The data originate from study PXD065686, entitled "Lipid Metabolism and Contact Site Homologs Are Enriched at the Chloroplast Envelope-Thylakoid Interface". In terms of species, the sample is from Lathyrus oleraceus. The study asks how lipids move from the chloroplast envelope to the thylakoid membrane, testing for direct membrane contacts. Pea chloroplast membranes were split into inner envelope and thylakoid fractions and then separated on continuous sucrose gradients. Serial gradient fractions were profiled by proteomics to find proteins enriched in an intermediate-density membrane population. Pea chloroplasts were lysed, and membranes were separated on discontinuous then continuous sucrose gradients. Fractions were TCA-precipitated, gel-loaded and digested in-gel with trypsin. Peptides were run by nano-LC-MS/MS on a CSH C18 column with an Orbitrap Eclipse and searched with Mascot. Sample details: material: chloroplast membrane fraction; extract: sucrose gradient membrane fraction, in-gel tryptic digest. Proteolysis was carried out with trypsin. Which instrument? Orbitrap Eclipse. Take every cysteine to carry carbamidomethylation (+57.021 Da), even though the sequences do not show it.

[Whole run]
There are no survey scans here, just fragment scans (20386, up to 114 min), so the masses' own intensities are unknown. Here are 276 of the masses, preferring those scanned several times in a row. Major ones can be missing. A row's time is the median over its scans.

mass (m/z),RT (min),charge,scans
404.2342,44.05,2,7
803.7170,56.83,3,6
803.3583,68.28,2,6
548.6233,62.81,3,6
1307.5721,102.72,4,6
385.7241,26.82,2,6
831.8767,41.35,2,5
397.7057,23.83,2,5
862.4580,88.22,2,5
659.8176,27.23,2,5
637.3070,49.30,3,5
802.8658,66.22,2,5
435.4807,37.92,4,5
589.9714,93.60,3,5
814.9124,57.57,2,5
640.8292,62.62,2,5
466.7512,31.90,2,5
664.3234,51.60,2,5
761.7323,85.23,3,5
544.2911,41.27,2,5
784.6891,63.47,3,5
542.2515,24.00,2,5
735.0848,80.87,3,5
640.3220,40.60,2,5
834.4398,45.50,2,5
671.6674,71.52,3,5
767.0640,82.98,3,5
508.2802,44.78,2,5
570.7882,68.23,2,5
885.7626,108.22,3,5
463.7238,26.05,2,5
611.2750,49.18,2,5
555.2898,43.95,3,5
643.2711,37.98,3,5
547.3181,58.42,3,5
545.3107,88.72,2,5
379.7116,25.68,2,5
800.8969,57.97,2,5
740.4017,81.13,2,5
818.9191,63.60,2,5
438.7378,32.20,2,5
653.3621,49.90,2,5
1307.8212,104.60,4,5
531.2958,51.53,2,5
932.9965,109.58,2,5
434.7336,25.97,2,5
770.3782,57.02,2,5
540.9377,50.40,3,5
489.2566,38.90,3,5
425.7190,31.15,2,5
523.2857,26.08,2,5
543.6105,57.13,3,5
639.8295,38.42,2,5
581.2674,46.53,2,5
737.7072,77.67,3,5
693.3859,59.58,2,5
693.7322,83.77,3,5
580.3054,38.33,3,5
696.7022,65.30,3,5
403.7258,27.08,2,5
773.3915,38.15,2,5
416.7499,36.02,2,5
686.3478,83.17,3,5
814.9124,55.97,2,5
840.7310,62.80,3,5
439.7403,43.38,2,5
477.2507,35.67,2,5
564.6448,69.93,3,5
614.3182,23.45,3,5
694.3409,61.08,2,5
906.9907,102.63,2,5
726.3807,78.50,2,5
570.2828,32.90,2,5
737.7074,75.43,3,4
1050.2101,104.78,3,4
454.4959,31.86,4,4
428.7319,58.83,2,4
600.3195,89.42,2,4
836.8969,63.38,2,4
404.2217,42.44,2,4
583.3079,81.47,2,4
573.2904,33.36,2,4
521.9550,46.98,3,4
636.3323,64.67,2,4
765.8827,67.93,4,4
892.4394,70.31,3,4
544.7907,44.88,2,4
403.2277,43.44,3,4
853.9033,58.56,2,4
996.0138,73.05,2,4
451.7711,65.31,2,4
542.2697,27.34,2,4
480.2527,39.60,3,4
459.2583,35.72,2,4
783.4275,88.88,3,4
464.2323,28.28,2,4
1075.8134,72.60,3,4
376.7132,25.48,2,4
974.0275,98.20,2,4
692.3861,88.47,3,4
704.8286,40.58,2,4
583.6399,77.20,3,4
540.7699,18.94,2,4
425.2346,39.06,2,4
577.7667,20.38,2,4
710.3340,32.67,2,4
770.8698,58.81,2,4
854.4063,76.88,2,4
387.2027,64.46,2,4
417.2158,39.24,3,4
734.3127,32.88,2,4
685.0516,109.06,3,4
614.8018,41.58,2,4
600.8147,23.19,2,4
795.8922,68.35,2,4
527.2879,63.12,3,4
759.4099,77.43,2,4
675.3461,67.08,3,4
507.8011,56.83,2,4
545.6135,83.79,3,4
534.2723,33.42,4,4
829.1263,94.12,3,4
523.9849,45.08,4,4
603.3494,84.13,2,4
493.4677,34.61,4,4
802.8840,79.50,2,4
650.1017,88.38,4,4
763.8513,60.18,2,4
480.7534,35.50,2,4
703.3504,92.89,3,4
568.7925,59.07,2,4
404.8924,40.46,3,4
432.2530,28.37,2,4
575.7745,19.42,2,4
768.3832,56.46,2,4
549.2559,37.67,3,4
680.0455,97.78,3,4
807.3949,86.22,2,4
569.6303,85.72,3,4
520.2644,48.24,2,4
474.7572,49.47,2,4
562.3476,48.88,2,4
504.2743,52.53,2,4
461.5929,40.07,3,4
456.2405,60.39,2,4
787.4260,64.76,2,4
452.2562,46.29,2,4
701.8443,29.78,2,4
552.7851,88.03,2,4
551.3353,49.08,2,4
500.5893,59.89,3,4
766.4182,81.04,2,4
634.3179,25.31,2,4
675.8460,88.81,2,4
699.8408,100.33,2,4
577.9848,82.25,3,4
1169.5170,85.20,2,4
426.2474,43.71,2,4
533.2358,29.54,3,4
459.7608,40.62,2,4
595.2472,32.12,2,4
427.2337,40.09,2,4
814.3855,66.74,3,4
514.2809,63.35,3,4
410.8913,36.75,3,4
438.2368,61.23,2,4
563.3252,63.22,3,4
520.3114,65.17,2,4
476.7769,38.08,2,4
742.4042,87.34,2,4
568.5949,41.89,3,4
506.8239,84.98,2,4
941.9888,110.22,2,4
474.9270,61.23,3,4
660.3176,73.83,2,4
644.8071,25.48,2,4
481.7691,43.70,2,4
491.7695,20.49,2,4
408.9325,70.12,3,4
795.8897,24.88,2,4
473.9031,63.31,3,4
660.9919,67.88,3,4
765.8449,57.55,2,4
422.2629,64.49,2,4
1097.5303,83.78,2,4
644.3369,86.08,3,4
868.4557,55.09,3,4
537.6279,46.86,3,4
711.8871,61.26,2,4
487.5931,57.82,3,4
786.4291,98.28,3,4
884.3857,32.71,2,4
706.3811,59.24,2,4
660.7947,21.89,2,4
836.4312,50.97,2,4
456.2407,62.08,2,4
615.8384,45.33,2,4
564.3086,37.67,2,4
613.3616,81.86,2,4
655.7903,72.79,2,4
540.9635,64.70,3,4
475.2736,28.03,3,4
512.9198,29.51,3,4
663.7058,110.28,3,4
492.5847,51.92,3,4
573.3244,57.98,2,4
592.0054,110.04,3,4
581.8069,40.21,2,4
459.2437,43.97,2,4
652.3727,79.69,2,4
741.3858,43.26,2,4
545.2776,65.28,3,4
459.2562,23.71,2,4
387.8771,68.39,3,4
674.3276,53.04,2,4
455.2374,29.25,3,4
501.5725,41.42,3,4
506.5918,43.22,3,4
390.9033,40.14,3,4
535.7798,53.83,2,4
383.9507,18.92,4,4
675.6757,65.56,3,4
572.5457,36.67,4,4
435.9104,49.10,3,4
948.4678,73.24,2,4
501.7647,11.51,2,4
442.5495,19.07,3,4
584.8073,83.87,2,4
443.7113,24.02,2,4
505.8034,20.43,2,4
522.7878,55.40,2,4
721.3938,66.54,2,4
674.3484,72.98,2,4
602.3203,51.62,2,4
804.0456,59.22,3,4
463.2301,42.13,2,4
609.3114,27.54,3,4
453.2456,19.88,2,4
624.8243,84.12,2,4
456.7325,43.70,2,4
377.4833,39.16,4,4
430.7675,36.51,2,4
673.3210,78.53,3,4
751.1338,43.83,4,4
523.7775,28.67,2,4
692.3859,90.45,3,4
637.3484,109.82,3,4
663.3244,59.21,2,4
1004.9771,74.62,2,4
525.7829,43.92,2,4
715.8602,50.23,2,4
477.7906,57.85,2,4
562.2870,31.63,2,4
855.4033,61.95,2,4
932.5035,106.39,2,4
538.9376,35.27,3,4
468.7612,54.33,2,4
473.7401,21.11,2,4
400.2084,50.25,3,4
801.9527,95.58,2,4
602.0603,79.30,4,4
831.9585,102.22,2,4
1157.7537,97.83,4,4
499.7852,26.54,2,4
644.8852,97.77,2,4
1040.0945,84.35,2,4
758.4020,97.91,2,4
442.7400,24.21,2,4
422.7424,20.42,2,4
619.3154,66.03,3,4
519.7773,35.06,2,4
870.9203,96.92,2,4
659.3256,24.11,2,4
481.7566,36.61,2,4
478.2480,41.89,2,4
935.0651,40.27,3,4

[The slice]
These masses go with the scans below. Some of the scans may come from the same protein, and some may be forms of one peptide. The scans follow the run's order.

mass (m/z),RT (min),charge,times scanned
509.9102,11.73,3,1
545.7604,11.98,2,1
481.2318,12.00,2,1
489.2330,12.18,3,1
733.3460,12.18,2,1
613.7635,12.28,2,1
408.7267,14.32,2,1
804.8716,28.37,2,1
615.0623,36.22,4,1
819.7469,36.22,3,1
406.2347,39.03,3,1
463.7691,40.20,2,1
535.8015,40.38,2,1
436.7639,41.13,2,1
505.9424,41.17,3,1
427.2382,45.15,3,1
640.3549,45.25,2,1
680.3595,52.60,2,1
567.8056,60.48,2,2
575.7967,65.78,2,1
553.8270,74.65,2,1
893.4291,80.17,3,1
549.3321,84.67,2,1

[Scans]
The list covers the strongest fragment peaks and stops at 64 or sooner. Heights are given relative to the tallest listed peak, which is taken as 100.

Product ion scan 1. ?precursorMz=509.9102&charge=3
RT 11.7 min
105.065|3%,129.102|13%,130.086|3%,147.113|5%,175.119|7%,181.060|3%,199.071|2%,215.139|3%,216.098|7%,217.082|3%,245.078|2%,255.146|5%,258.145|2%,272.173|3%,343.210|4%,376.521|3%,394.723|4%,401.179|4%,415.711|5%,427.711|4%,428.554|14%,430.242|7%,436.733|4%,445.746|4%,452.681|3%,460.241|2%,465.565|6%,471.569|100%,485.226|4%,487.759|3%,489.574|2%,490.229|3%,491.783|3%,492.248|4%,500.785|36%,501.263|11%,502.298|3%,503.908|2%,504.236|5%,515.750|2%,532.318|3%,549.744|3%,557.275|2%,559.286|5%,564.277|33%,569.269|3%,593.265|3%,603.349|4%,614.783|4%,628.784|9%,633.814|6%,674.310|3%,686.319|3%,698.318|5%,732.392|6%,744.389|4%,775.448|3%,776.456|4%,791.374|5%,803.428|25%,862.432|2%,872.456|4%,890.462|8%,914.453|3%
Proposed sequence: DERPAERDESAPR (prob. 99%)
Source protein: TRAFD1/XAF1 zinc finger domain-containing protein (KIW84_050587, A0A9D5ACM7)
Explained peaks:
175.119	y1
217.082	a2
245.078	b2
255.146	y2-NH3
272.173	y2
343.210	y3
376.521	y10^3
401.179	b3
415.711	y7^2
427.711	b7^2
428.554	y11^3
430.242	y4
471.569	y12^3
485.226	b8^2
503.908	precursor-H2O^3
504.236	precursor-NH3^3
515.750	y9^2
549.744	b9^2
559.286	y5
564.277	y10^2
569.269	b5
593.265	b10^2
628.784	b11^2
633.814	y11-NH3^2
674.310	y6
698.318	b6

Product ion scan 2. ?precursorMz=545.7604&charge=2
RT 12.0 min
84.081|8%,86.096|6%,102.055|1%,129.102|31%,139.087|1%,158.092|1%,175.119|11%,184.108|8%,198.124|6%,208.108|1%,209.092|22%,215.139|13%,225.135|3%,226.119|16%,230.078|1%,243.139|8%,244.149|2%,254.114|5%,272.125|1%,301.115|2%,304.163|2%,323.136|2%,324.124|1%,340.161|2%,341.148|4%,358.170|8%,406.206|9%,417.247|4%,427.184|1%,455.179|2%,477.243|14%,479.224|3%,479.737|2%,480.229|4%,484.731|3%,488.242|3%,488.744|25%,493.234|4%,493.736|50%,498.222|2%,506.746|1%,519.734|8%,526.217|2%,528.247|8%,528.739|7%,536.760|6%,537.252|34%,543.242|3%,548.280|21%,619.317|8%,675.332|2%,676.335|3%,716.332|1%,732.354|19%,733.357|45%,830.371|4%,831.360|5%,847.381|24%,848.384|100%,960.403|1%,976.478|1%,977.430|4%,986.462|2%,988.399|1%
Proposed sequence: LEDNAAAGSSR (prob. 99%)
Source protein: TRAFD1/XAF1 zinc finger domain-containing protein (KIW84_050587, A0A9D5ACM7)
Explained peaks:
86.096	immonium L/I
102.055	immonium E
158.092	y1-NH3
175.119	y1
215.139	a2
230.078	int DN
301.115	int DNA
406.206	y4
455.179	b4-NH3
477.243	y5
526.217	b5-NH3
536.760	precursor-H2O^2
537.252	precursor-NH3^2
543.242	b5
548.280	y6
619.317	y7
716.332	y8-NH3
733.357	y8
830.371	y9-H2O
831.360	y9-NH3
848.384	y9
960.403	y10-NH3
977.430	y10
Probable second peptide in the scan: NKDGEELER (2+, m/z 545.26): y2 304.163, b3 358.170, y3 417.247, y5 675.332, y6 732.354, y7 847.381

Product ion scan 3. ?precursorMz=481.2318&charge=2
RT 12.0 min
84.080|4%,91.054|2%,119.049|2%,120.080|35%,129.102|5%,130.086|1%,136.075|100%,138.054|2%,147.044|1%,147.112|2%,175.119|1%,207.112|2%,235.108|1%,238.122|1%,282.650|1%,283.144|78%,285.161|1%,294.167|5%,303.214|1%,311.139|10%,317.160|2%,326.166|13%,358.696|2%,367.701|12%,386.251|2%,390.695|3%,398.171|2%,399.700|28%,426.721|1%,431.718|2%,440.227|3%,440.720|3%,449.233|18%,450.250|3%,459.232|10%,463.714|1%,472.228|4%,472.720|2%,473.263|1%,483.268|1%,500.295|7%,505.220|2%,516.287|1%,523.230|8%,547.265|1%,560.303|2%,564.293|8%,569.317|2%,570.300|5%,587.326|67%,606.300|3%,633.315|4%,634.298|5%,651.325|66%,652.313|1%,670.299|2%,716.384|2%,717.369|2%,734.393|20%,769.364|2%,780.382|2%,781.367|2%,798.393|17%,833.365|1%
Proposed sequence: YFSNM[Oxidation]RK (prob. 99%)
Source protein: ADP,ATP carrier protein (KIW84_077087, A0A9D4W1I7)
Explained peaks:
84.080	immonium K-NH3
120.080	immonium F
129.102	y1-H2O
130.086	y1-NH3
136.075	immonium Y
147.112	y1
207.112	int FS-CO
235.108	int FS
282.650	y4^2
283.144	a2
294.167	y5-CH4SO^2
303.214	y2
311.139	b2
317.160	y5-H2O^2
326.166	y5^2
367.701	y6-CH4SO^2
386.251	y3-CH4SO
390.695	y6-H2O^2
398.171	b3
399.700	y6^2
449.233	precursor-CH4SO^2
450.250	y3
472.228	precursor-H2O^2
472.720	precursor-NH3^2
500.295	y4-CH4SO
505.220	int SNM[Oxidation]R
547.265	y4-NH3
564.293	y4
587.326	y5-CH4SO
633.315	y5-H2O
634.298	y5-NH3
651.325	y5
734.393	y6-CH4SO
780.382	y6-H2O
781.367	y6-NH3
798.393	y6

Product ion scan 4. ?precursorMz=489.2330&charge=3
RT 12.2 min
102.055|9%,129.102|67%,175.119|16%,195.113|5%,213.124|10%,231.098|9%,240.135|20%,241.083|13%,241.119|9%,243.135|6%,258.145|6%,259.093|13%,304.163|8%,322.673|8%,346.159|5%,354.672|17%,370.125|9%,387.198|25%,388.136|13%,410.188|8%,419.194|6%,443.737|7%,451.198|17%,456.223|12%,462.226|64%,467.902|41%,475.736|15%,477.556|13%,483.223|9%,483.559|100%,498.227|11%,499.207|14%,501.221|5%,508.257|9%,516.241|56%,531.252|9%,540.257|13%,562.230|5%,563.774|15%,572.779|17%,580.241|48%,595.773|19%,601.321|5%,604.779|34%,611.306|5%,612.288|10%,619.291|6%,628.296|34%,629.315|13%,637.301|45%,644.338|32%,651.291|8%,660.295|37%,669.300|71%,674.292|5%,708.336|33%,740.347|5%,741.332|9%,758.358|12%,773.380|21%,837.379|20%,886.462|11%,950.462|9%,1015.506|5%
Proposed sequence: KEEELEKEM[Oxidation]ER (prob. 99%)
Source protein: ADP,ATP carrier protein (KIW84_077087, A0A9D4W1I7)
Explained peaks:
102.055	immonium E
175.119	y1
231.098	int EE-CO
240.135	b2-H2O
241.083	int EE-H2O
241.119	b2-NH3
243.135	int EL
258.145	b2
259.093	int EE
304.163	y2
322.673	y5-CH4SO^2
346.159	y5-NH3^2
354.672	y5^2
370.125	int EEE-H2O
387.198	y3-CH4SO
388.136	int EEE
410.188	y6-H2O^2
419.194	y6^2
443.737	y7-CH4SO^2
451.198	y3
467.902	precursor-CH4SO^3
475.736	y7^2
483.559	precursor-NH3^3
499.207	b4-NH3
501.221	int EEEL
508.257	b8^2
516.241	y4-CH4SO
531.252	y8-H2O^2
540.257	y8^2
562.230	y4-H2O
572.779	y9-CH4SO^2
580.241	y4
595.773	y9-H2O^2
601.321	a5
604.779	y9^2
611.306	b5-H2O
612.288	b5-NH3
629.315	b5
637.301	y10-CH4SO^2
644.338	y5-CH4SO
660.295	y10-H2O^2
669.300	y10^2
708.336	y5
740.347	b6-H2O
741.332	b6-NH3
758.358	b6
773.380	y6-CH4SO
837.379	y6
886.462	b7
950.462	y7
1015.506	b8

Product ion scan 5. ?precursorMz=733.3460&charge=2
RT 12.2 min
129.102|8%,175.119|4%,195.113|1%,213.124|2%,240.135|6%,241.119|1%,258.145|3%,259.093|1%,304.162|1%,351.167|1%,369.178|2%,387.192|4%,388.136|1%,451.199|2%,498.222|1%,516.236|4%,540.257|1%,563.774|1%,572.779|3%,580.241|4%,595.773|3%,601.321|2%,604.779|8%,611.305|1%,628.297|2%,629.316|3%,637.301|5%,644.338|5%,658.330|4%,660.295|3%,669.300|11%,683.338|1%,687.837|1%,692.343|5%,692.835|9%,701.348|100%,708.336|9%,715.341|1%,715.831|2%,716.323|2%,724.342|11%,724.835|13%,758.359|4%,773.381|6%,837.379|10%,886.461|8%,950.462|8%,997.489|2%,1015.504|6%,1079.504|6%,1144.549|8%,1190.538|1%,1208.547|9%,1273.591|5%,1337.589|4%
The same neutral mass as scan 4, at another charge and at about the same time. Shared peaks include scan 4's y3, y4, y5, y6, y7, y8^2, y9^2 and y10^2.
Proposed sequence: KEEELEKEM[Oxidation]ER (prob. 99%)
Source protein: ADP,ATP carrier protein (KIW84_077087, A0A9D4W1I7)
Explained peaks:
175.119	y1
240.135	b2-H2O
241.119	b2-NH3
258.145	b2
259.093	int EE
304.162	y2
369.178	b3-H2O
387.192	b3
388.136	int EEE
451.199	y3
498.222	b4-H2O
516.236	b4
540.257	y8^2
572.779	y9-CH4SO^2
580.241	y4
595.773	y9-H2O^2
601.321	a5
604.779	y9^2
611.305	b5-H2O
629.316	b5
637.301	y10-CH4SO^2
644.338	y5-CH4SO
660.295	y10-H2O^2
669.300	y10^2
701.348	precursor-CH4SO^2
708.336	y5
724.342	precursor-H2O^2
724.835	precursor-NH3^2
758.359	b6
773.381	y6-CH4SO
837.379	y6
886.461	b7
950.462	y7
997.489	b8-H2O
1015.504	b8
1079.504	y8
1144.549	y9-CH4SO
1190.538	y9-H2O
1208.547	y9
1273.591	y10-CH4SO
1337.589	y10

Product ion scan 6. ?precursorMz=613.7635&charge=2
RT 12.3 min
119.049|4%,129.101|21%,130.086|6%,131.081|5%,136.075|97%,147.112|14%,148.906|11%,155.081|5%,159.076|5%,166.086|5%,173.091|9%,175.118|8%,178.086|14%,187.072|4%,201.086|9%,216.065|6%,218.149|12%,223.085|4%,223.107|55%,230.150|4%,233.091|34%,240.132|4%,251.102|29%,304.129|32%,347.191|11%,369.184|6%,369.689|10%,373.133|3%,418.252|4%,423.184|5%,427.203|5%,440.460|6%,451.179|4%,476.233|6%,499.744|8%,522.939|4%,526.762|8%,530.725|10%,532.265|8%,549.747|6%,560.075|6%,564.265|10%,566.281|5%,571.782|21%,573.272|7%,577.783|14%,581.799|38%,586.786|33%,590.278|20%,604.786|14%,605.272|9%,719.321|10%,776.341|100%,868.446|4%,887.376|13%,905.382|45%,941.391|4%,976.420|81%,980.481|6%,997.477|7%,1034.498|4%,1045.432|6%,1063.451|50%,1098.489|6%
Proposed sequence: YSAEGENEEAK (prob. 99%)
Source protein: Fructose-bisphosphate aldolase (KIW84_065976, A0A9D4WGV9)
Explained peaks:
129.101	y1-H2O
130.086	y1-NH3
131.081	int SA-CO
136.075	immonium Y
147.112	y1
159.076	int SA
173.091	int AE-CO
187.072	int EG
201.086	int AE
218.149	y2
223.107	a2
233.091	b2-H2O
251.102	b2
304.129	b3-H2O
347.191	y3
373.133	int ENE
423.184	a4
451.179	b4
476.233	y4
590.278	y5
719.321	y6
776.341	y7
887.376	y8-H2O
905.382	y8
976.420	y9
1045.432	y10-H2O
1063.451	y10

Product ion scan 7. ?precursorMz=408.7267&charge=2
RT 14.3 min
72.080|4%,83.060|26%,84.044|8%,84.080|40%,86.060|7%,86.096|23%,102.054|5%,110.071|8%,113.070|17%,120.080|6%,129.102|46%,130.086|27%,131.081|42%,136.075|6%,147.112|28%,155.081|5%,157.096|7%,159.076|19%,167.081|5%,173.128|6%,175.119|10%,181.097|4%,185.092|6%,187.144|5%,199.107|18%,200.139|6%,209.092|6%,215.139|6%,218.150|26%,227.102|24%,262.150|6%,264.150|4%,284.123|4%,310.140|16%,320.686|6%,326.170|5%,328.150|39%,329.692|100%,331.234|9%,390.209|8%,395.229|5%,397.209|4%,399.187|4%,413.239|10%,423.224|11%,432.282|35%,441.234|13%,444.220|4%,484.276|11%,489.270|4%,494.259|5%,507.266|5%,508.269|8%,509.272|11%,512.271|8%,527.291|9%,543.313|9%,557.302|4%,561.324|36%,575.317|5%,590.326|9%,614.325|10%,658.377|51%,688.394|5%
Proposed sequence: ASPETIAK (prob. 99%)
Source protein: Fructose-bisphosphate aldolase (KIW84_065976, A0A9D4WGV9)
Explained peaks:
84.044	immonium E-H2O
84.080	immonium K-NH3
86.096	immonium L/I
102.054	immonium E
129.102	y1-H2O
130.086	y1-NH3
131.081	a2
147.112	y1
157.096	int SP-CO
159.076	b2
167.081	int SP-H2O
185.092	int SP
187.144	int TI-CO
199.107	int PE-CO
200.139	y2-H2O
209.092	int PE-H2O
215.139	int TI
218.150	y2
227.102	int PE
310.140	int PET-H2O
320.686	y6-H2O^2
328.150	int PET
329.692	y6^2
331.234	y3
432.282	y4
441.234	int PETI
512.271	int PETIA
543.313	y5-H2O
561.324	y5
658.377	y6

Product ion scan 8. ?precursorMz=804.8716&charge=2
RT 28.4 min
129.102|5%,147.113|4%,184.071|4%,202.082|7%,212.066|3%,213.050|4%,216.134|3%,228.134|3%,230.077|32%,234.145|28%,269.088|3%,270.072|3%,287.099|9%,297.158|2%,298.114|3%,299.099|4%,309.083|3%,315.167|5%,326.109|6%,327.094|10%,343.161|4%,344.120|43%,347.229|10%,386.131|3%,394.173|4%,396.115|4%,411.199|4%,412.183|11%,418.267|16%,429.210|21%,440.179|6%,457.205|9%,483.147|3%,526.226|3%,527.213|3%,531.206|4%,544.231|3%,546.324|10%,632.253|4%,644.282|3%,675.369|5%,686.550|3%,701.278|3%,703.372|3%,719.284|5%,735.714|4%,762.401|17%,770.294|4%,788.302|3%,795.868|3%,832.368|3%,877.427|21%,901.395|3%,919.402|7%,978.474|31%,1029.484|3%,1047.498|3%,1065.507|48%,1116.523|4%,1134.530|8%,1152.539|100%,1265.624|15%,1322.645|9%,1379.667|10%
Proposed sequence: NDGGLSSTDSEQAISK (prob. 99%)
Source protein: Uncharacterized protein (KIW84_061245, A0A9D4W3X8)
Explained peaks:
129.102	y1-H2O
147.113	y1
202.082	a2
212.066	b2-H2O
213.050	b2-NH3
216.134	y2-H2O
228.134	int GGL
230.077	b2
234.145	y2
269.088	b3-H2O
270.072	b3-NH3
287.099	b3
315.167	int GGLS
326.109	b4-H2O
327.094	b4-NH3
343.161	int DGGL
344.120	b4
347.229	y3
418.267	y4
429.210	a5
440.179	b5-NH3
457.205	b5
526.226	b6-H2O
527.213	b6-NH3
544.231	b6
546.324	y5
675.369	y6
762.401	y7
795.868	precursor-H2O^2
877.427	y8
978.474	y9
1047.498	y10-H2O
1065.507	y10
1134.530	y11-H2O
1152.539	y11
1265.624	y12
1322.645	y13
1379.667	y14

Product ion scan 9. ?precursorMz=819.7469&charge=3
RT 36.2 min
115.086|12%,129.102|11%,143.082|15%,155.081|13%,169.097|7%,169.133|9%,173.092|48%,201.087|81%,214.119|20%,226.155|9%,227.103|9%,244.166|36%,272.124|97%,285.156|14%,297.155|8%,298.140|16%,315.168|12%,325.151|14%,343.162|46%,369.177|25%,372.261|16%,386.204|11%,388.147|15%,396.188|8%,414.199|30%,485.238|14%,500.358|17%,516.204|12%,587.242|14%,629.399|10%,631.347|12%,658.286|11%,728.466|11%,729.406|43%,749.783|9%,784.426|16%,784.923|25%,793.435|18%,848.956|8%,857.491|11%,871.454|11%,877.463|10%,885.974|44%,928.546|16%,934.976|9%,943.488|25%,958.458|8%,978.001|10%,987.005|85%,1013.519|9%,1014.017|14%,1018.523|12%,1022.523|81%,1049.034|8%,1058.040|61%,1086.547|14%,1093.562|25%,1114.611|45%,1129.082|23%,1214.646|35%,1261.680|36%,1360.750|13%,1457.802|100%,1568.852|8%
Proposed sequence: AEAAAASDGQQPVFGEAEVEKKPK (prob. 99%)
Source protein: ADP,ATP carrier protein (KIW84_077087, A0A9D4W1I7)
Explained peaks:
115.086	int AA-CO
129.102	y1-H2O
143.082	int AA
173.092	a2
201.087	b2
214.119	int AAA
226.155	y2-H2O
244.166	y2
272.124	b3
285.156	int AAAA
315.168	a4
325.151	b4-H2O
343.162	b4
372.261	y3
386.204	a5
388.147	int SDGQ
396.188	b5-H2O
414.199	b5
485.238	b6
500.358	y4
629.399	y5
631.347	y11^2
728.466	y6
729.406	y13^2
784.426	y14-H2O^2
784.923	y14-NH3^2
793.435	y14^2
848.956	y15-NH3^2
877.463	y16-NH3^2
885.974	y16^2
928.546	y8
934.976	y17-NH3^2
943.488	y17^2
978.001	y18-H2O^2
987.005	y18^2
1013.519	y19-H2O^2
1014.017	y19-NH3^2
1022.523	y19^2
1049.034	y20-H2O^2
1058.040	y20^2
1093.562	y21^2
1114.611	y10
1129.082	y22^2
1261.680	y11
1360.750	y12
1457.802	y13

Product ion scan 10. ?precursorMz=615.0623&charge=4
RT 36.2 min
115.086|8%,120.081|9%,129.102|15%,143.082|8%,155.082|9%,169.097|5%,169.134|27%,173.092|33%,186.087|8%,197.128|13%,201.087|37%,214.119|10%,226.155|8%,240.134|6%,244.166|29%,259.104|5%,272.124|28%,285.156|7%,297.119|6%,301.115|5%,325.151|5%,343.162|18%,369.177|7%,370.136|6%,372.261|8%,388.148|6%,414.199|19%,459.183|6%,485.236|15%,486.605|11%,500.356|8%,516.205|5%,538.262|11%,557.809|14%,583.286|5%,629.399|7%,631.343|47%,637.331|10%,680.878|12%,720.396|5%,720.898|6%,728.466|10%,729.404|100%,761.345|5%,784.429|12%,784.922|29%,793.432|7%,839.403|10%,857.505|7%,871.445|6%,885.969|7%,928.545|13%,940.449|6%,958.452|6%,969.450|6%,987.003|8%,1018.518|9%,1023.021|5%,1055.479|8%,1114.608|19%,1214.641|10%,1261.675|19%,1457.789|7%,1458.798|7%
The same neutral mass as scan 9, at another charge and at about the same time. Shared peaks include scan 9's y10, y11, y11^2, y13, y13^2, y14^2, y16^2 and y18^2.
Proposed sequence: AEAAAASDGQQPVFGEAEVEKKPK (prob. 99%)
Source protein: ADP,ATP carrier protein (KIW84_077087, A0A9D4W1I7)
Explained peaks:
115.086	int AA-CO
120.081	immonium F
129.102	y1-H2O
143.082	int AA
169.134	int PV-CO
173.092	a2
186.087	int GQ
197.128	int PV
201.087	b2
214.119	int AAA
226.155	y2-H2O
244.166	y2
272.124	b3
285.156	int AAAA
301.115	int DGQ
325.151	b4-H2O
343.162	b4
372.261	y3
388.148	int SDGQ
414.199	b5
485.236	b6
486.605	y13^3
500.356	y4
557.809	y10^2
629.399	y5
631.343	y11^2
680.878	y12^2
720.396	y13-H2O^2
720.898	y13-H2O^2+i
728.466	y6
729.404	y13^2
784.429	y14-H2O^2
784.922	y14-NH3^2
793.432	y14^2
857.505	y7
885.969	y16^2
928.545	y8
987.003	y18^2
1114.608	y10
1261.675	y11
1457.789	y13
1458.798	y13+i

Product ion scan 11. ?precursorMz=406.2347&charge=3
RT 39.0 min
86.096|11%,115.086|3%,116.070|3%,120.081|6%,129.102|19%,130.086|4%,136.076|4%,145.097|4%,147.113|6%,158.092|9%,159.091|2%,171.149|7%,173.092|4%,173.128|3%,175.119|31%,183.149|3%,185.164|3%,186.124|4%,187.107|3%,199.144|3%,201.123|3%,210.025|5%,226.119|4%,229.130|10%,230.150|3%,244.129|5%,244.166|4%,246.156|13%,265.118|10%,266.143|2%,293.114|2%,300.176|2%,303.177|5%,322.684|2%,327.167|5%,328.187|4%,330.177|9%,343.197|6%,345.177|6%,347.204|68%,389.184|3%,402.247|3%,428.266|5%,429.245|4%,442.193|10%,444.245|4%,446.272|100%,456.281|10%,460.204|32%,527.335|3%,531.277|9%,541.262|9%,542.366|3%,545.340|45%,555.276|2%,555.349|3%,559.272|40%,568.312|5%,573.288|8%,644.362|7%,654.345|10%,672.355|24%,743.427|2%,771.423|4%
Proposed sequence: DTKDVLVVTAR (prob. 90%); DKTDVLVVTAR (prob. 5%)
The order of two neighbouring residues is in doubt.
Source protein: a variant or close relative of ADP,ATP carrier protein (KIW84_077087, A0A9D4W1I7)
Explained peaks (first sequence):
86.096	immonium L/I
158.092	y1-NH3
171.149	int VV-CO
173.092	b3^2
173.128	int VT-CO
175.119	y1
199.144	int VV
201.123	int VT
229.130	y2-NH3
230.150	int TK
244.129	int KD
246.156	y2
327.167	b3-H2O
328.187	int DVL
330.177	y3-NH3
343.197	int KDV
345.177	b3
347.204	y3
428.266	y4-H2O
429.245	y4-NH3
442.193	b4-H2O
444.245	int TKDV
446.272	y4
456.281	int KDVL
460.204	b4
527.335	y5-H2O
531.277	a5
541.262	b5-H2O
545.340	y5
559.272	b5
644.362	a6
654.345	b6-H2O
672.355	b6
743.427	a7
771.423	b7

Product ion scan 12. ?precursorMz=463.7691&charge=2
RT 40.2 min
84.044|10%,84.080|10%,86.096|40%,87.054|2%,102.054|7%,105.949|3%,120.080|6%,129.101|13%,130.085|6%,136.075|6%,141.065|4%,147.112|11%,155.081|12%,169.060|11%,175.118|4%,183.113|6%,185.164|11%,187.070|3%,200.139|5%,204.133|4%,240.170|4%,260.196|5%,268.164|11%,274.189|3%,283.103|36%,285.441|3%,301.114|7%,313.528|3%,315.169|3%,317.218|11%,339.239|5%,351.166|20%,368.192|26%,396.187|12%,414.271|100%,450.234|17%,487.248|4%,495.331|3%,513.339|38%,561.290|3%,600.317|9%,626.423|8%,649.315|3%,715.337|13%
Proposed sequence: EGNIVPGIK (prob. 99%)
Source protein: Fructose-bisphosphate aldolase (KIW84_065976, A0A9D4WGV9)
Explained peaks:
84.044	immonium E-H2O
84.080	immonium K-NH3
86.096	immonium L/I
87.054	immonium N
102.054	a1
129.101	y1-H2O
130.085	y1-NH3
147.112	y1
155.081	int PG
169.060	b2-H2O
187.070	b2
260.196	y2
268.164	int PGI
283.103	b3-H2O
301.114	b3
317.218	y3
396.187	b4-H2O
414.271	y4
513.339	y5
626.423	y6

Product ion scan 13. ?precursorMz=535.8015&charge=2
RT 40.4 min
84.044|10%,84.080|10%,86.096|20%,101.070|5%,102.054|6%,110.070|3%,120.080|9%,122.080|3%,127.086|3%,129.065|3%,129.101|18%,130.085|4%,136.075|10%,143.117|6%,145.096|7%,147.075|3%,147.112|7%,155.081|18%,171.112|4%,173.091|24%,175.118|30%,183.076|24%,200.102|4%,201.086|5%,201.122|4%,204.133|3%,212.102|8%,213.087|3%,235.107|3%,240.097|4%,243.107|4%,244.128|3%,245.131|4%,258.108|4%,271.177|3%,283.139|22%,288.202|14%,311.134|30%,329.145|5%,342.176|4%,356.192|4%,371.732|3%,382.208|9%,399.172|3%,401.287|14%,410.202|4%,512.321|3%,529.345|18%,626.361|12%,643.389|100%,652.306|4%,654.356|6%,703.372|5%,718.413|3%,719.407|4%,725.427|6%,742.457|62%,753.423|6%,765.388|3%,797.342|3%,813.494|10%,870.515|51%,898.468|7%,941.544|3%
Proposed sequence: EAGAVNQLIR (prob. 99%)
Source protein: Uncharacterized protein (KIW84_061245, A0A9D4W3X8)
Explained peaks:
84.044	immonium E-H2O
86.096	immonium L/I
101.070	immonium Q
102.054	a1
129.065	int AG
143.117	int AV-CO
171.112	int AV
173.091	a2
175.118	y1
183.076	b2-H2O
200.102	int AGA
201.086	b2
240.097	b3-H2O
243.107	int NQ
258.108	b3
271.177	y2-NH3
288.202	y2
311.134	b4-H2O
329.145	b4
342.176	int VNQ
356.192	int NQL
371.732	y6^2
401.287	y3
410.202	b5-H2O
512.321	y4-NH3
529.345	y4
626.361	y5-NH3
643.389	y5
652.306	b7-H2O
725.427	y6-NH3
742.457	y6
765.388	b8-H2O
813.494	y7
870.515	y8
941.544	y9

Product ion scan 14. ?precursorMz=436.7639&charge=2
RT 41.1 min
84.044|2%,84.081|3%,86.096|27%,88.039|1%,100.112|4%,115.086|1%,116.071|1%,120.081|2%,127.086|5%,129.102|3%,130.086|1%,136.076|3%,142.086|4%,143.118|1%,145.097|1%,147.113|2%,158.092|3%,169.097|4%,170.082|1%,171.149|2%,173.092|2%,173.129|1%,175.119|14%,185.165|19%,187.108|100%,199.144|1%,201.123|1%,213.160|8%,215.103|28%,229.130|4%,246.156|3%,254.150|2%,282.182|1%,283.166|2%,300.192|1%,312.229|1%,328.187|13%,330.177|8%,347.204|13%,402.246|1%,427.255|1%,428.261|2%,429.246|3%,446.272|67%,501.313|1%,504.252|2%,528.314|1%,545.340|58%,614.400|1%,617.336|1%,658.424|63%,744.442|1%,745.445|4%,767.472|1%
Compared with scan 11, this peptide measures about 344.17 Da lighter. Shared peaks include scan 11's y1, y2, y3, y4 and y5. Shifted by that mass: that scan's b5 to 215.103 (b2 here), b6 to 328.187 (b3 here), b7 to 427.255 (b4 here).
Proposed sequence: DVLVVTAR (prob. 99%)
Source protein: a variant or close relative of ADP,ATP carrier protein (KIW84_077087, A0A9D4W1I7)
Explained peaks:
86.096	immonium L/I
88.039	a1
145.097	int TA-CO
158.092	y1-NH3
171.149	int VV-CO
173.092	int TA
173.129	int VT-CO
175.119	y1
185.165	int VL-CO
187.108	a2
199.144	int VV
201.123	int VT
213.160	int VL
215.103	b2
229.130	y2-NH3
246.156	y2
300.192	a3
312.229	int VLV
328.187	b3
330.177	y3-NH3
347.204	y3
427.255	b4
428.261	y4-H2O
429.246	y4-NH3
446.272	y4
528.314	y5-NH3
545.340	y5
658.424	y6

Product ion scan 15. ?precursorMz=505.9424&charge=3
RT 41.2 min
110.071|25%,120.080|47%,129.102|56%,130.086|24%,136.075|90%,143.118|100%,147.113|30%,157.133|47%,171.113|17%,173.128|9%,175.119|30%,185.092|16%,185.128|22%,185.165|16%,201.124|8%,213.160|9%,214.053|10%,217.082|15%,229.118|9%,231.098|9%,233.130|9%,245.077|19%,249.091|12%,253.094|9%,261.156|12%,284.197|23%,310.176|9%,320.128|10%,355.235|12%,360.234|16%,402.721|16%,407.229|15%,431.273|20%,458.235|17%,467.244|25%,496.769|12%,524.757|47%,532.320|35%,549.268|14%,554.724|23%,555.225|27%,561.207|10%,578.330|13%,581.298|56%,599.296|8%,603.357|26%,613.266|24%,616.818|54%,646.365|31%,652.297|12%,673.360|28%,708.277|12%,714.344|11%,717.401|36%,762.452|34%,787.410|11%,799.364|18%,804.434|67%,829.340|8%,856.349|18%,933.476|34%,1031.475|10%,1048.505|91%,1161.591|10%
Proposed sequence: GILAIDESNATAGKR (prob. 99%)
Source protein: Fructose-bisphosphate aldolase (KIW84_065976, A0A9D4WGV9)
Explained peaks:
143.118	a2
157.133	int LA-CO
171.113	b2
175.119	y1
185.128	int LA
201.124	int ID-CO
217.082	int ES
229.118	int ID
245.077	int DE
284.197	b3
355.235	b4
360.234	y3
402.721	y8^2
431.273	y4
458.235	y9-H2O^2
467.244	y9^2
524.757	y10^2
532.320	y5
581.298	y11^2
603.357	y6
616.818	y12^2
673.360	y13^2
717.401	y7
787.410	y8-NH3
804.434	y8
933.476	y9
1031.475	y10-NH3
1048.505	y10
1161.591	y11

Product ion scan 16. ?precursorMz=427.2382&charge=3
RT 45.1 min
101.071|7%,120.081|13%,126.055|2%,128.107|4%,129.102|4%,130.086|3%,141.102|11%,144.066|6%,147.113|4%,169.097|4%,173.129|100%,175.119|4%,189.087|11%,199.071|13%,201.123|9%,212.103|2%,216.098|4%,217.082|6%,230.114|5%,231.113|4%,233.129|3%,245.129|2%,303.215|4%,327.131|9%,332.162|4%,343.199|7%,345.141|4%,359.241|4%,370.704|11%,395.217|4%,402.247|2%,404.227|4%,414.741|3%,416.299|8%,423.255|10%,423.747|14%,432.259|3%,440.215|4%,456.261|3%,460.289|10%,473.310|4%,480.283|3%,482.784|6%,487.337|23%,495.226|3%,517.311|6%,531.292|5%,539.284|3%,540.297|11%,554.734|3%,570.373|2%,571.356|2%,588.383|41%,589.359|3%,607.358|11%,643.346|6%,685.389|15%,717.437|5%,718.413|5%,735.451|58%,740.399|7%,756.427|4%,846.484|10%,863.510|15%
Proposed sequence: SLDTQFTALRK (prob. 99%)
Source protein: ADP,ATP carrier protein (KIW84_077087, A0A9D4W1I7)
Explained peaks:
101.071	immonium Q
120.081	immonium F
129.102	y1-H2O
130.086	y1-NH3
147.113	y1
173.129	a2
189.087	int DT-CO
199.071	int DT-H2O
201.123	b2
212.103	int TQ-H2O
217.082	int DT
230.114	int TQ
303.215	y2
327.131	int DTQ-H2O
345.141	int DTQ
416.299	y3
423.255	y7-H2O^2
423.747	y7-NH3^2
432.259	y7^2
482.784	y8^2
487.337	y4
531.292	y9-H2O^2
540.297	y9^2
570.373	y5-H2O
571.356	y5-NH3
588.383	y5
717.437	y6-H2O
735.451	y6
846.484	y7-NH3
863.510	y7

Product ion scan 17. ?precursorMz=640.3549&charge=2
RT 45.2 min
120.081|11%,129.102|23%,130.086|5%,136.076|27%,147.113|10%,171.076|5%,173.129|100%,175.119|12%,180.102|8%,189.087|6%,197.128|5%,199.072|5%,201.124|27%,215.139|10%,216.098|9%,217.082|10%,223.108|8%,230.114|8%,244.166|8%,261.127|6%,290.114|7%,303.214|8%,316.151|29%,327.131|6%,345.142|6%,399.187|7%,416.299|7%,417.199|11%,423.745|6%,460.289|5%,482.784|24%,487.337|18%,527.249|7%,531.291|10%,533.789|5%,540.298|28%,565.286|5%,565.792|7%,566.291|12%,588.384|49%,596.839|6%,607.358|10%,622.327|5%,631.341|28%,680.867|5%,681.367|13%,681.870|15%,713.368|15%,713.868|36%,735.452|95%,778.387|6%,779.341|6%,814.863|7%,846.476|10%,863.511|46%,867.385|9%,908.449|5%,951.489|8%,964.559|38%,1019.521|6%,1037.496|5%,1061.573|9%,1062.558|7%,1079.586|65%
Same neutral mass as scan 16, in a different charge state and at about the same time. Recurring here: that scan's y2, y3, y4, y5, y6, y7, y8^2 and y9^2.
Proposed sequence: SLDTQFTALRK (prob. 99%)
Source protein: ADP,ATP carrier protein (KIW84_077087, A0A9D4W1I7)
Explained peaks:
120.081	immonium F
129.102	y1-H2O
130.086	y1-NH3
147.113	y1
173.129	a2
189.087	int DT-CO
199.072	int DT-H2O
201.124	b2
217.082	int DT
230.114	int TQ
303.214	y2
316.151	b3
327.131	int DTQ-H2O
345.142	int DTQ
399.187	b4-H2O
416.299	y3
417.199	b4
423.745	y7-NH3^2
482.784	y8^2
487.337	y4
527.249	b5-H2O
531.291	y9-H2O^2
540.298	y9^2
588.384	y5
596.839	y10^2
735.452	y6
863.511	y7
964.559	y8
1061.573	y9-H2O
1062.558	y9-NH3
1079.586	y9

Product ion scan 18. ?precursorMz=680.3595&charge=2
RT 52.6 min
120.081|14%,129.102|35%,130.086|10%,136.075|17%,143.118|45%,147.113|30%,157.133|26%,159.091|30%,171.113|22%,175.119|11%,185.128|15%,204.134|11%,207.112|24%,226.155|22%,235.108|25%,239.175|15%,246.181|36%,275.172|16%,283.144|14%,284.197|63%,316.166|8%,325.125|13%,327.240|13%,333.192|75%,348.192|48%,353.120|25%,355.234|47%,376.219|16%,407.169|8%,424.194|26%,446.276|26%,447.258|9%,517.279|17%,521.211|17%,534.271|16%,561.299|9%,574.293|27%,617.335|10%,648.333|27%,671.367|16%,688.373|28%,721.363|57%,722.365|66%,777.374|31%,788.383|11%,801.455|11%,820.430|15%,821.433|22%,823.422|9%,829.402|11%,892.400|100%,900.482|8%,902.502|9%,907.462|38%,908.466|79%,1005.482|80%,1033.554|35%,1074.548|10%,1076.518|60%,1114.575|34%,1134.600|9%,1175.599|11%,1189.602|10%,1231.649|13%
Compared with scan 15, the neutral mass is about 156.10 Da lighter. The peaks in common include that scan's b2, b3 and b4. Shifted by that mass: scan 15's y3 to 204.134 (y2 here), y4 to 275.172 (y3 here), y5 to 376.219 (y4 here), y6 to 447.258 (y5 here), y7 to 561.299 (y6 here).
Proposed sequence: GILAIDESNATAGK (prob. 99%)
Source protein: Fructose-bisphosphate aldolase (KIW84_065976, A0A9D4WGV9)
Explained peaks:
129.102	y1-H2O
130.086	y1-NH3
143.118	a2
147.113	y1
171.113	b2
204.134	y2
275.172	y3
284.197	b3
327.240	a4
355.234	b4
376.219	y4
447.258	y5
561.299	y6
648.333	y7
777.374	y8
892.400	y9
1005.482	y10
1076.518	y11
1189.602	y12

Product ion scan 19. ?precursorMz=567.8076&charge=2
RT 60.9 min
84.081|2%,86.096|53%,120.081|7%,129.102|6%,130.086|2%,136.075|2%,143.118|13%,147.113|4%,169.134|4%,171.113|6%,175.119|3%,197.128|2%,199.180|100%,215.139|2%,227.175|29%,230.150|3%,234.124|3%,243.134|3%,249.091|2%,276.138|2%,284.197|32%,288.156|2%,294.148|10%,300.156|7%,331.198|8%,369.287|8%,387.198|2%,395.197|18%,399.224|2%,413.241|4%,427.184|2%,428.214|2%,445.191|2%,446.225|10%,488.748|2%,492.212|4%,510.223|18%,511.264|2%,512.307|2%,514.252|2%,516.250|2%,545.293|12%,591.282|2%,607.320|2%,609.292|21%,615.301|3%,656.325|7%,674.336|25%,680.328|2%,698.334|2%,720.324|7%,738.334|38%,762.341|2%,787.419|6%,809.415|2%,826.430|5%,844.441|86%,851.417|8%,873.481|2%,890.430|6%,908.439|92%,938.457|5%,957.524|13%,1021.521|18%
Proposed sequence: ILGIEVDTM[Oxidation]K (prob. 99%)
Source protein: ADP,ATP carrier protein (KIW84_077087, A0A9D4W1I7)
Explained peaks:
84.081	immonium K-NH3
86.096	immonium L/I
129.102	y1-H2O
130.086	y1-NH3
143.118	int LG-CO
147.113	y1
171.113	int LG
199.180	a2
215.139	int IE-CO
227.175	b2
230.150	y2-CH4SO
243.134	int IE
249.091	int TM[Oxidation]
276.138	y2-H2O
284.197	b3
294.148	y2
300.156	int GIE
331.198	y3-CH4SO
395.197	y3
399.224	int GIEV
413.241	int LGIE
445.191	int EVDT
446.225	y4-CH4SO
492.212	y4-H2O
510.223	y4
511.264	y9^2
545.293	y5-CH4SO
591.282	y5-H2O
609.292	y5
674.336	y6-CH4SO
720.324	y6-H2O
738.334	y6
787.419	y7-CH4SO
844.441	y8-CH4SO
851.417	y7
890.430	y8-H2O
908.439	y8
957.524	y9-CH4SO
1021.521	y9

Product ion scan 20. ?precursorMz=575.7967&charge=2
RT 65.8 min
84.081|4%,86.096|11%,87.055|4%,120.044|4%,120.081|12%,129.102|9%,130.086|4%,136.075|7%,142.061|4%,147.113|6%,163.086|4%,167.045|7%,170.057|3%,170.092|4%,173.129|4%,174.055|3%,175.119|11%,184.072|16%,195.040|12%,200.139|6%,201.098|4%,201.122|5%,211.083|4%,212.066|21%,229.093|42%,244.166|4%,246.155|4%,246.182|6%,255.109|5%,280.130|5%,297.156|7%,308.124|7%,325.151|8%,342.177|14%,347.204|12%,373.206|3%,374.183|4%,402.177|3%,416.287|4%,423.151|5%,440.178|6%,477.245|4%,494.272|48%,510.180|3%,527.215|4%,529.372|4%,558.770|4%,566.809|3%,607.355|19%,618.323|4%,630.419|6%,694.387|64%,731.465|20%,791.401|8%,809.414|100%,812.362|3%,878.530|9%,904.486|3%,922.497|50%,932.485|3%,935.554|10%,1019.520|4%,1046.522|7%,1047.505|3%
Proposed sequence: NNLDSIFTAR (prob. 99%)
Source protein: Uncharacterized protein (KIW84_061245, A0A9D4W3X8)
Explained peaks:
86.096	immonium L/I
87.055	a1
120.081	immonium F
173.129	int SI-CO
175.119	y1
201.098	a2
201.122	int SI
211.083	b2-H2O
212.066	b2-NH3
229.093	b2
246.155	y2
325.151	b3-NH3
342.177	b3
347.204	y3
440.178	b4-NH3
477.245	y4-NH3
494.272	y4
527.215	b5-NH3
607.355	y5
694.387	y6
791.401	y7-H2O
809.414	y7
904.486	y8-H2O
922.497	y8
1019.520	y9-NH3

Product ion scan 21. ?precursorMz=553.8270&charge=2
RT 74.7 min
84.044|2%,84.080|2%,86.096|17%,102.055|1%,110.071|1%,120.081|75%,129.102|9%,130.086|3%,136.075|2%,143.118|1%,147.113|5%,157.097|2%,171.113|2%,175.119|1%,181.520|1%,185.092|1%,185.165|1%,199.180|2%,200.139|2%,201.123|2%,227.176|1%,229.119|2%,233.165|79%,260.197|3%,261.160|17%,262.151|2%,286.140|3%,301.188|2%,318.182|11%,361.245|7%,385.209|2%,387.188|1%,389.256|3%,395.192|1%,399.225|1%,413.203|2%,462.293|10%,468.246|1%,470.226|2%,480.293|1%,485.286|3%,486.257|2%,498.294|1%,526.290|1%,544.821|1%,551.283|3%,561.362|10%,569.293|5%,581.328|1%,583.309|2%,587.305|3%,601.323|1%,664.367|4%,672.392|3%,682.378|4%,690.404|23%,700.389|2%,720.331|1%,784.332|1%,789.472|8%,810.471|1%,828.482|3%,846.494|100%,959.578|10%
Proposed sequence: FLGVEVTTLK (prob. 99%)
Source protein: a variant or close relative of ADP,ATP carrier protein (KIW84_077087, A0A9D4W1I7)
Explained peaks:
84.044	immonium E-H2O
84.080	immonium K-NH3
86.096	immonium L/I
102.055	immonium E
120.081	immonium F
129.102	y1-H2O
130.086	y1-NH3
143.118	int LG-CO
147.113	y1
157.097	int GV
171.113	int LG
201.123	int VT
229.119	int VE
233.165	a2
260.197	y2
261.160	b2
286.140	int GVE
318.182	b3
361.245	y3
385.209	int GVEV
399.225	int LGVE
462.293	y4
480.293	y9^2
544.821	precursor-H2O^2
561.362	y5
672.392	y6-H2O
690.404	y6
789.472	y7
828.482	y8-H2O
846.494	y8
959.578	y9

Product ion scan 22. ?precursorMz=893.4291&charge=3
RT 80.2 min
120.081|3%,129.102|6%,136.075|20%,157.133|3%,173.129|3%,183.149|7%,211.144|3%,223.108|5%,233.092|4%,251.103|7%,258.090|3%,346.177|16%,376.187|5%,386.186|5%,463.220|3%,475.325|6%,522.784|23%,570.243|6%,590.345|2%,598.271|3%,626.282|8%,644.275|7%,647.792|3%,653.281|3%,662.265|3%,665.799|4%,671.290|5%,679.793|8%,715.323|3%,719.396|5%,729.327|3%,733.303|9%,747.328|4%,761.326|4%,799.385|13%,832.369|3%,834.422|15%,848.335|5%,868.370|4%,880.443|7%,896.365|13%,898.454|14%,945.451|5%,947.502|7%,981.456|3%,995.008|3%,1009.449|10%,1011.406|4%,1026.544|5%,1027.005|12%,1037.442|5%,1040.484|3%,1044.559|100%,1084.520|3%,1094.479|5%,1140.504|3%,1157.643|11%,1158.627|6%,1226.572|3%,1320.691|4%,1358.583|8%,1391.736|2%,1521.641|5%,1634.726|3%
Proposed sequence: YSLFDPCKEM[Oxidation]AYIPLDEDTKVK (prob. 99%)
Source protein: ADP,ATP carrier protein (KIW84_077087, A0A9D4W1I7)
Explained peaks:
120.081	immonium F
129.102	y1-H2O
136.075	immonium Y
183.149	int IP-CO
211.144	int IP
223.108	a2
233.092	b2-H2O
251.103	b2
258.090	int PC
346.177	b3-H2O
376.187	int LFD
386.186	int PCK
463.220	int SLFD
475.325	y4
522.784	y9^2
570.243	int PLDED
626.282	b5
644.275	b10^2
662.265	int PCKEM[Oxidation]
671.290	int PLDEDT
679.793	b11^2
719.396	y6
733.303	int PCKEM[Oxidation]A
761.326	b12^2
834.422	y7
898.454	y15^2
947.502	y8
995.008	y17-CH4SO^2
1026.544	y9-H2O
1027.005	y17^2
1044.559	y9
1084.520	y18^2
1140.504	b9
1157.643	y10
1358.583	b11
1391.736	y12
1521.641	b12
1634.726	b13

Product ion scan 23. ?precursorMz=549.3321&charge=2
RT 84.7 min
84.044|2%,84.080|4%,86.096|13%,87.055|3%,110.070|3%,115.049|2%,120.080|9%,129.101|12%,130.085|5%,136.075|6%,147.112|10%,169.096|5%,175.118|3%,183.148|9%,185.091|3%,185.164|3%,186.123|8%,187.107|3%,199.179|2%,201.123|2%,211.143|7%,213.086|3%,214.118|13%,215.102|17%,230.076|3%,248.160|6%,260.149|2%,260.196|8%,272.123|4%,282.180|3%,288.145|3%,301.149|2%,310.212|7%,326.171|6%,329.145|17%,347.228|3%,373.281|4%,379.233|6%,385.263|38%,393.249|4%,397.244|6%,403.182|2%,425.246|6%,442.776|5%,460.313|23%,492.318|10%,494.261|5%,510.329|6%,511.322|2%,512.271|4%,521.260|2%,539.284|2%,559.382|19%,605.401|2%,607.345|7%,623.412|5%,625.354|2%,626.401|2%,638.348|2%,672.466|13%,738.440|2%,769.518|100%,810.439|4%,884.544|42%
Proposed sequence: GGVDPLVSILK (prob. 99%)
Source protein: Uncharacterized protein (KIW84_061245, A0A9D4W3X8)
Explained peaks:
84.080	immonium K-NH3
86.096	immonium L/I
87.055	a2
115.049	b2
129.101	y1-H2O
130.085	y1-NH3
147.112	y1
169.096	int VS-H2O
183.148	int PL-CO
185.091	int DP-CO
186.123	a3
187.107	int VS
201.123	int SI
211.143	int PL
213.086	int DP
214.118	b3
215.102	int VD
260.196	y2
272.123	int GVD
301.149	a4
310.212	int PLV
326.171	int DPL
329.145	b4
373.281	y3
385.263	y7^2
397.244	int PLVS
442.776	y8^2
460.313	y4
510.329	int PLVSI
539.284	b6
559.382	y5
623.412	int PLVSIL
638.348	b7
672.466	y6
769.518	y7
884.544	y8

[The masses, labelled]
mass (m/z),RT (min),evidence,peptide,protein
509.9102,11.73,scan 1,DERPAERDESAPR,TRAFD1/XAF1 zinc finger domain-containing protein (A0A9D5ACM7)
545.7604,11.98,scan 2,LEDNAAAGSSR,TRAFD1/XAF1 zinc finger domain-containing protein (A0A9D5ACM7)
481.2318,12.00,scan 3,YFSNM[Oxidation]RK,"ADP,ATP carrier protein (A0A9D4W1I7)"
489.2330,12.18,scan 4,KEEELEKEM[Oxidation]ER,"ADP,ATP carrier protein (A0A9D4W1I7)"
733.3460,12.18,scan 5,KEEELEKEM[Oxidation]ER,"ADP,ATP carrier protein (A0A9D4W1I7)"
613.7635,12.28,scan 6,YSAEGENEEAK,Fructose-bisphosphate aldolase (A0A9D4WGV9)
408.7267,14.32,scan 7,ASPETIAK,Fructose-bisphosphate aldolase (A0A9D4WGV9)
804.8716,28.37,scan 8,NDGGLSSTDSEQAISK,Uncharacterized protein (A0A9D4W3X8)
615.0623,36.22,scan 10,AEAAAASDGQQPVFGEAEVEKKPK,"ADP,ATP carrier protein (A0A9D4W1I7)"
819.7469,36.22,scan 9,AEAAAASDGQQPVFGEAEVEKKPK,"ADP,ATP carrier protein (A0A9D4W1I7)"
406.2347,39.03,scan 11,DTKDVLVVTAR,"a variant or close relative of ADP,ATP carrier protein (A0A9D4W1I7)"
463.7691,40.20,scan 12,EGNIVPGIK,Fructose-bisphosphate aldolase (A0A9D4WGV9)
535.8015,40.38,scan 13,EAGAVNQLIR,Uncharacterized protein (A0A9D4W3X8)
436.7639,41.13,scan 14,DVLVVTAR,"a variant or close relative of ADP,ATP carrier protein (A0A9D4W1I7)"
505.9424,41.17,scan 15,GILAIDESNATAGKR,Fructose-bisphosphate aldolase (A0A9D4WGV9)
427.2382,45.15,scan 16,SLDTQFTALRK,"ADP,ATP carrier protein (A0A9D4W1I7)"
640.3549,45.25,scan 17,SLDTQFTALRK,"ADP,ATP carrier protein (A0A9D4W1I7)"
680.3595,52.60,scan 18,GILAIDESNATAGK,Fructose-bisphosphate aldolase (A0A9D4WGV9)
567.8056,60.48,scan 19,ILGIEVDTM[Oxidation]K,"ADP,ATP carrier protein (A0A9D4W1I7)"
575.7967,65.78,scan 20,NNLDSIFTAR,Uncharacterized protein (A0A9D4W3X8)
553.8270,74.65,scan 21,FLGVEVTTLK,"a variant or close relative of ADP,ATP carrier protein (A0A9D4W1I7)"
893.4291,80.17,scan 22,YSLFDPCKEM[Oxidation]AYIPLDEDTKVK,"ADP,ATP carrier protein (A0A9D4W1I7)"
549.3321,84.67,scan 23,GGVDPLVSILK,Uncharacterized protein (A0A9D4W3X8)

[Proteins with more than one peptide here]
- Scans 1 and 2: 2 peptides of TRAFD1/XAF1 zinc finger domain-containing protein (KIW84_050587, A0A9D5ACM7). These scans cover residues 138-161 of its 203 residues.
- Scans 3, 4, 5, 9, 10, 11, 14, 16, 17, 19, 21 and 22: 9 peptides of ADP,ATP carrier protein (KIW84_077087, A0A9D4W1I7) or of its close relatives.
- Scans 6, 7, 12, 15 and 18: 5 peptides of Fructose-bisphosphate aldolase (KIW84_065976, A0A9D4WGV9). These scans cover residues 60-74, 130-138, 273-280 and 370-380 of its 390 residues.
- Scans 8, 13, 20 and 23: 4 peptides of Uncharacterized protein (KIW84_061245, A0A9D4W3X8). These scans cover residues 443-452, 486-496, 543-558 and 563-572 of its 838 residues.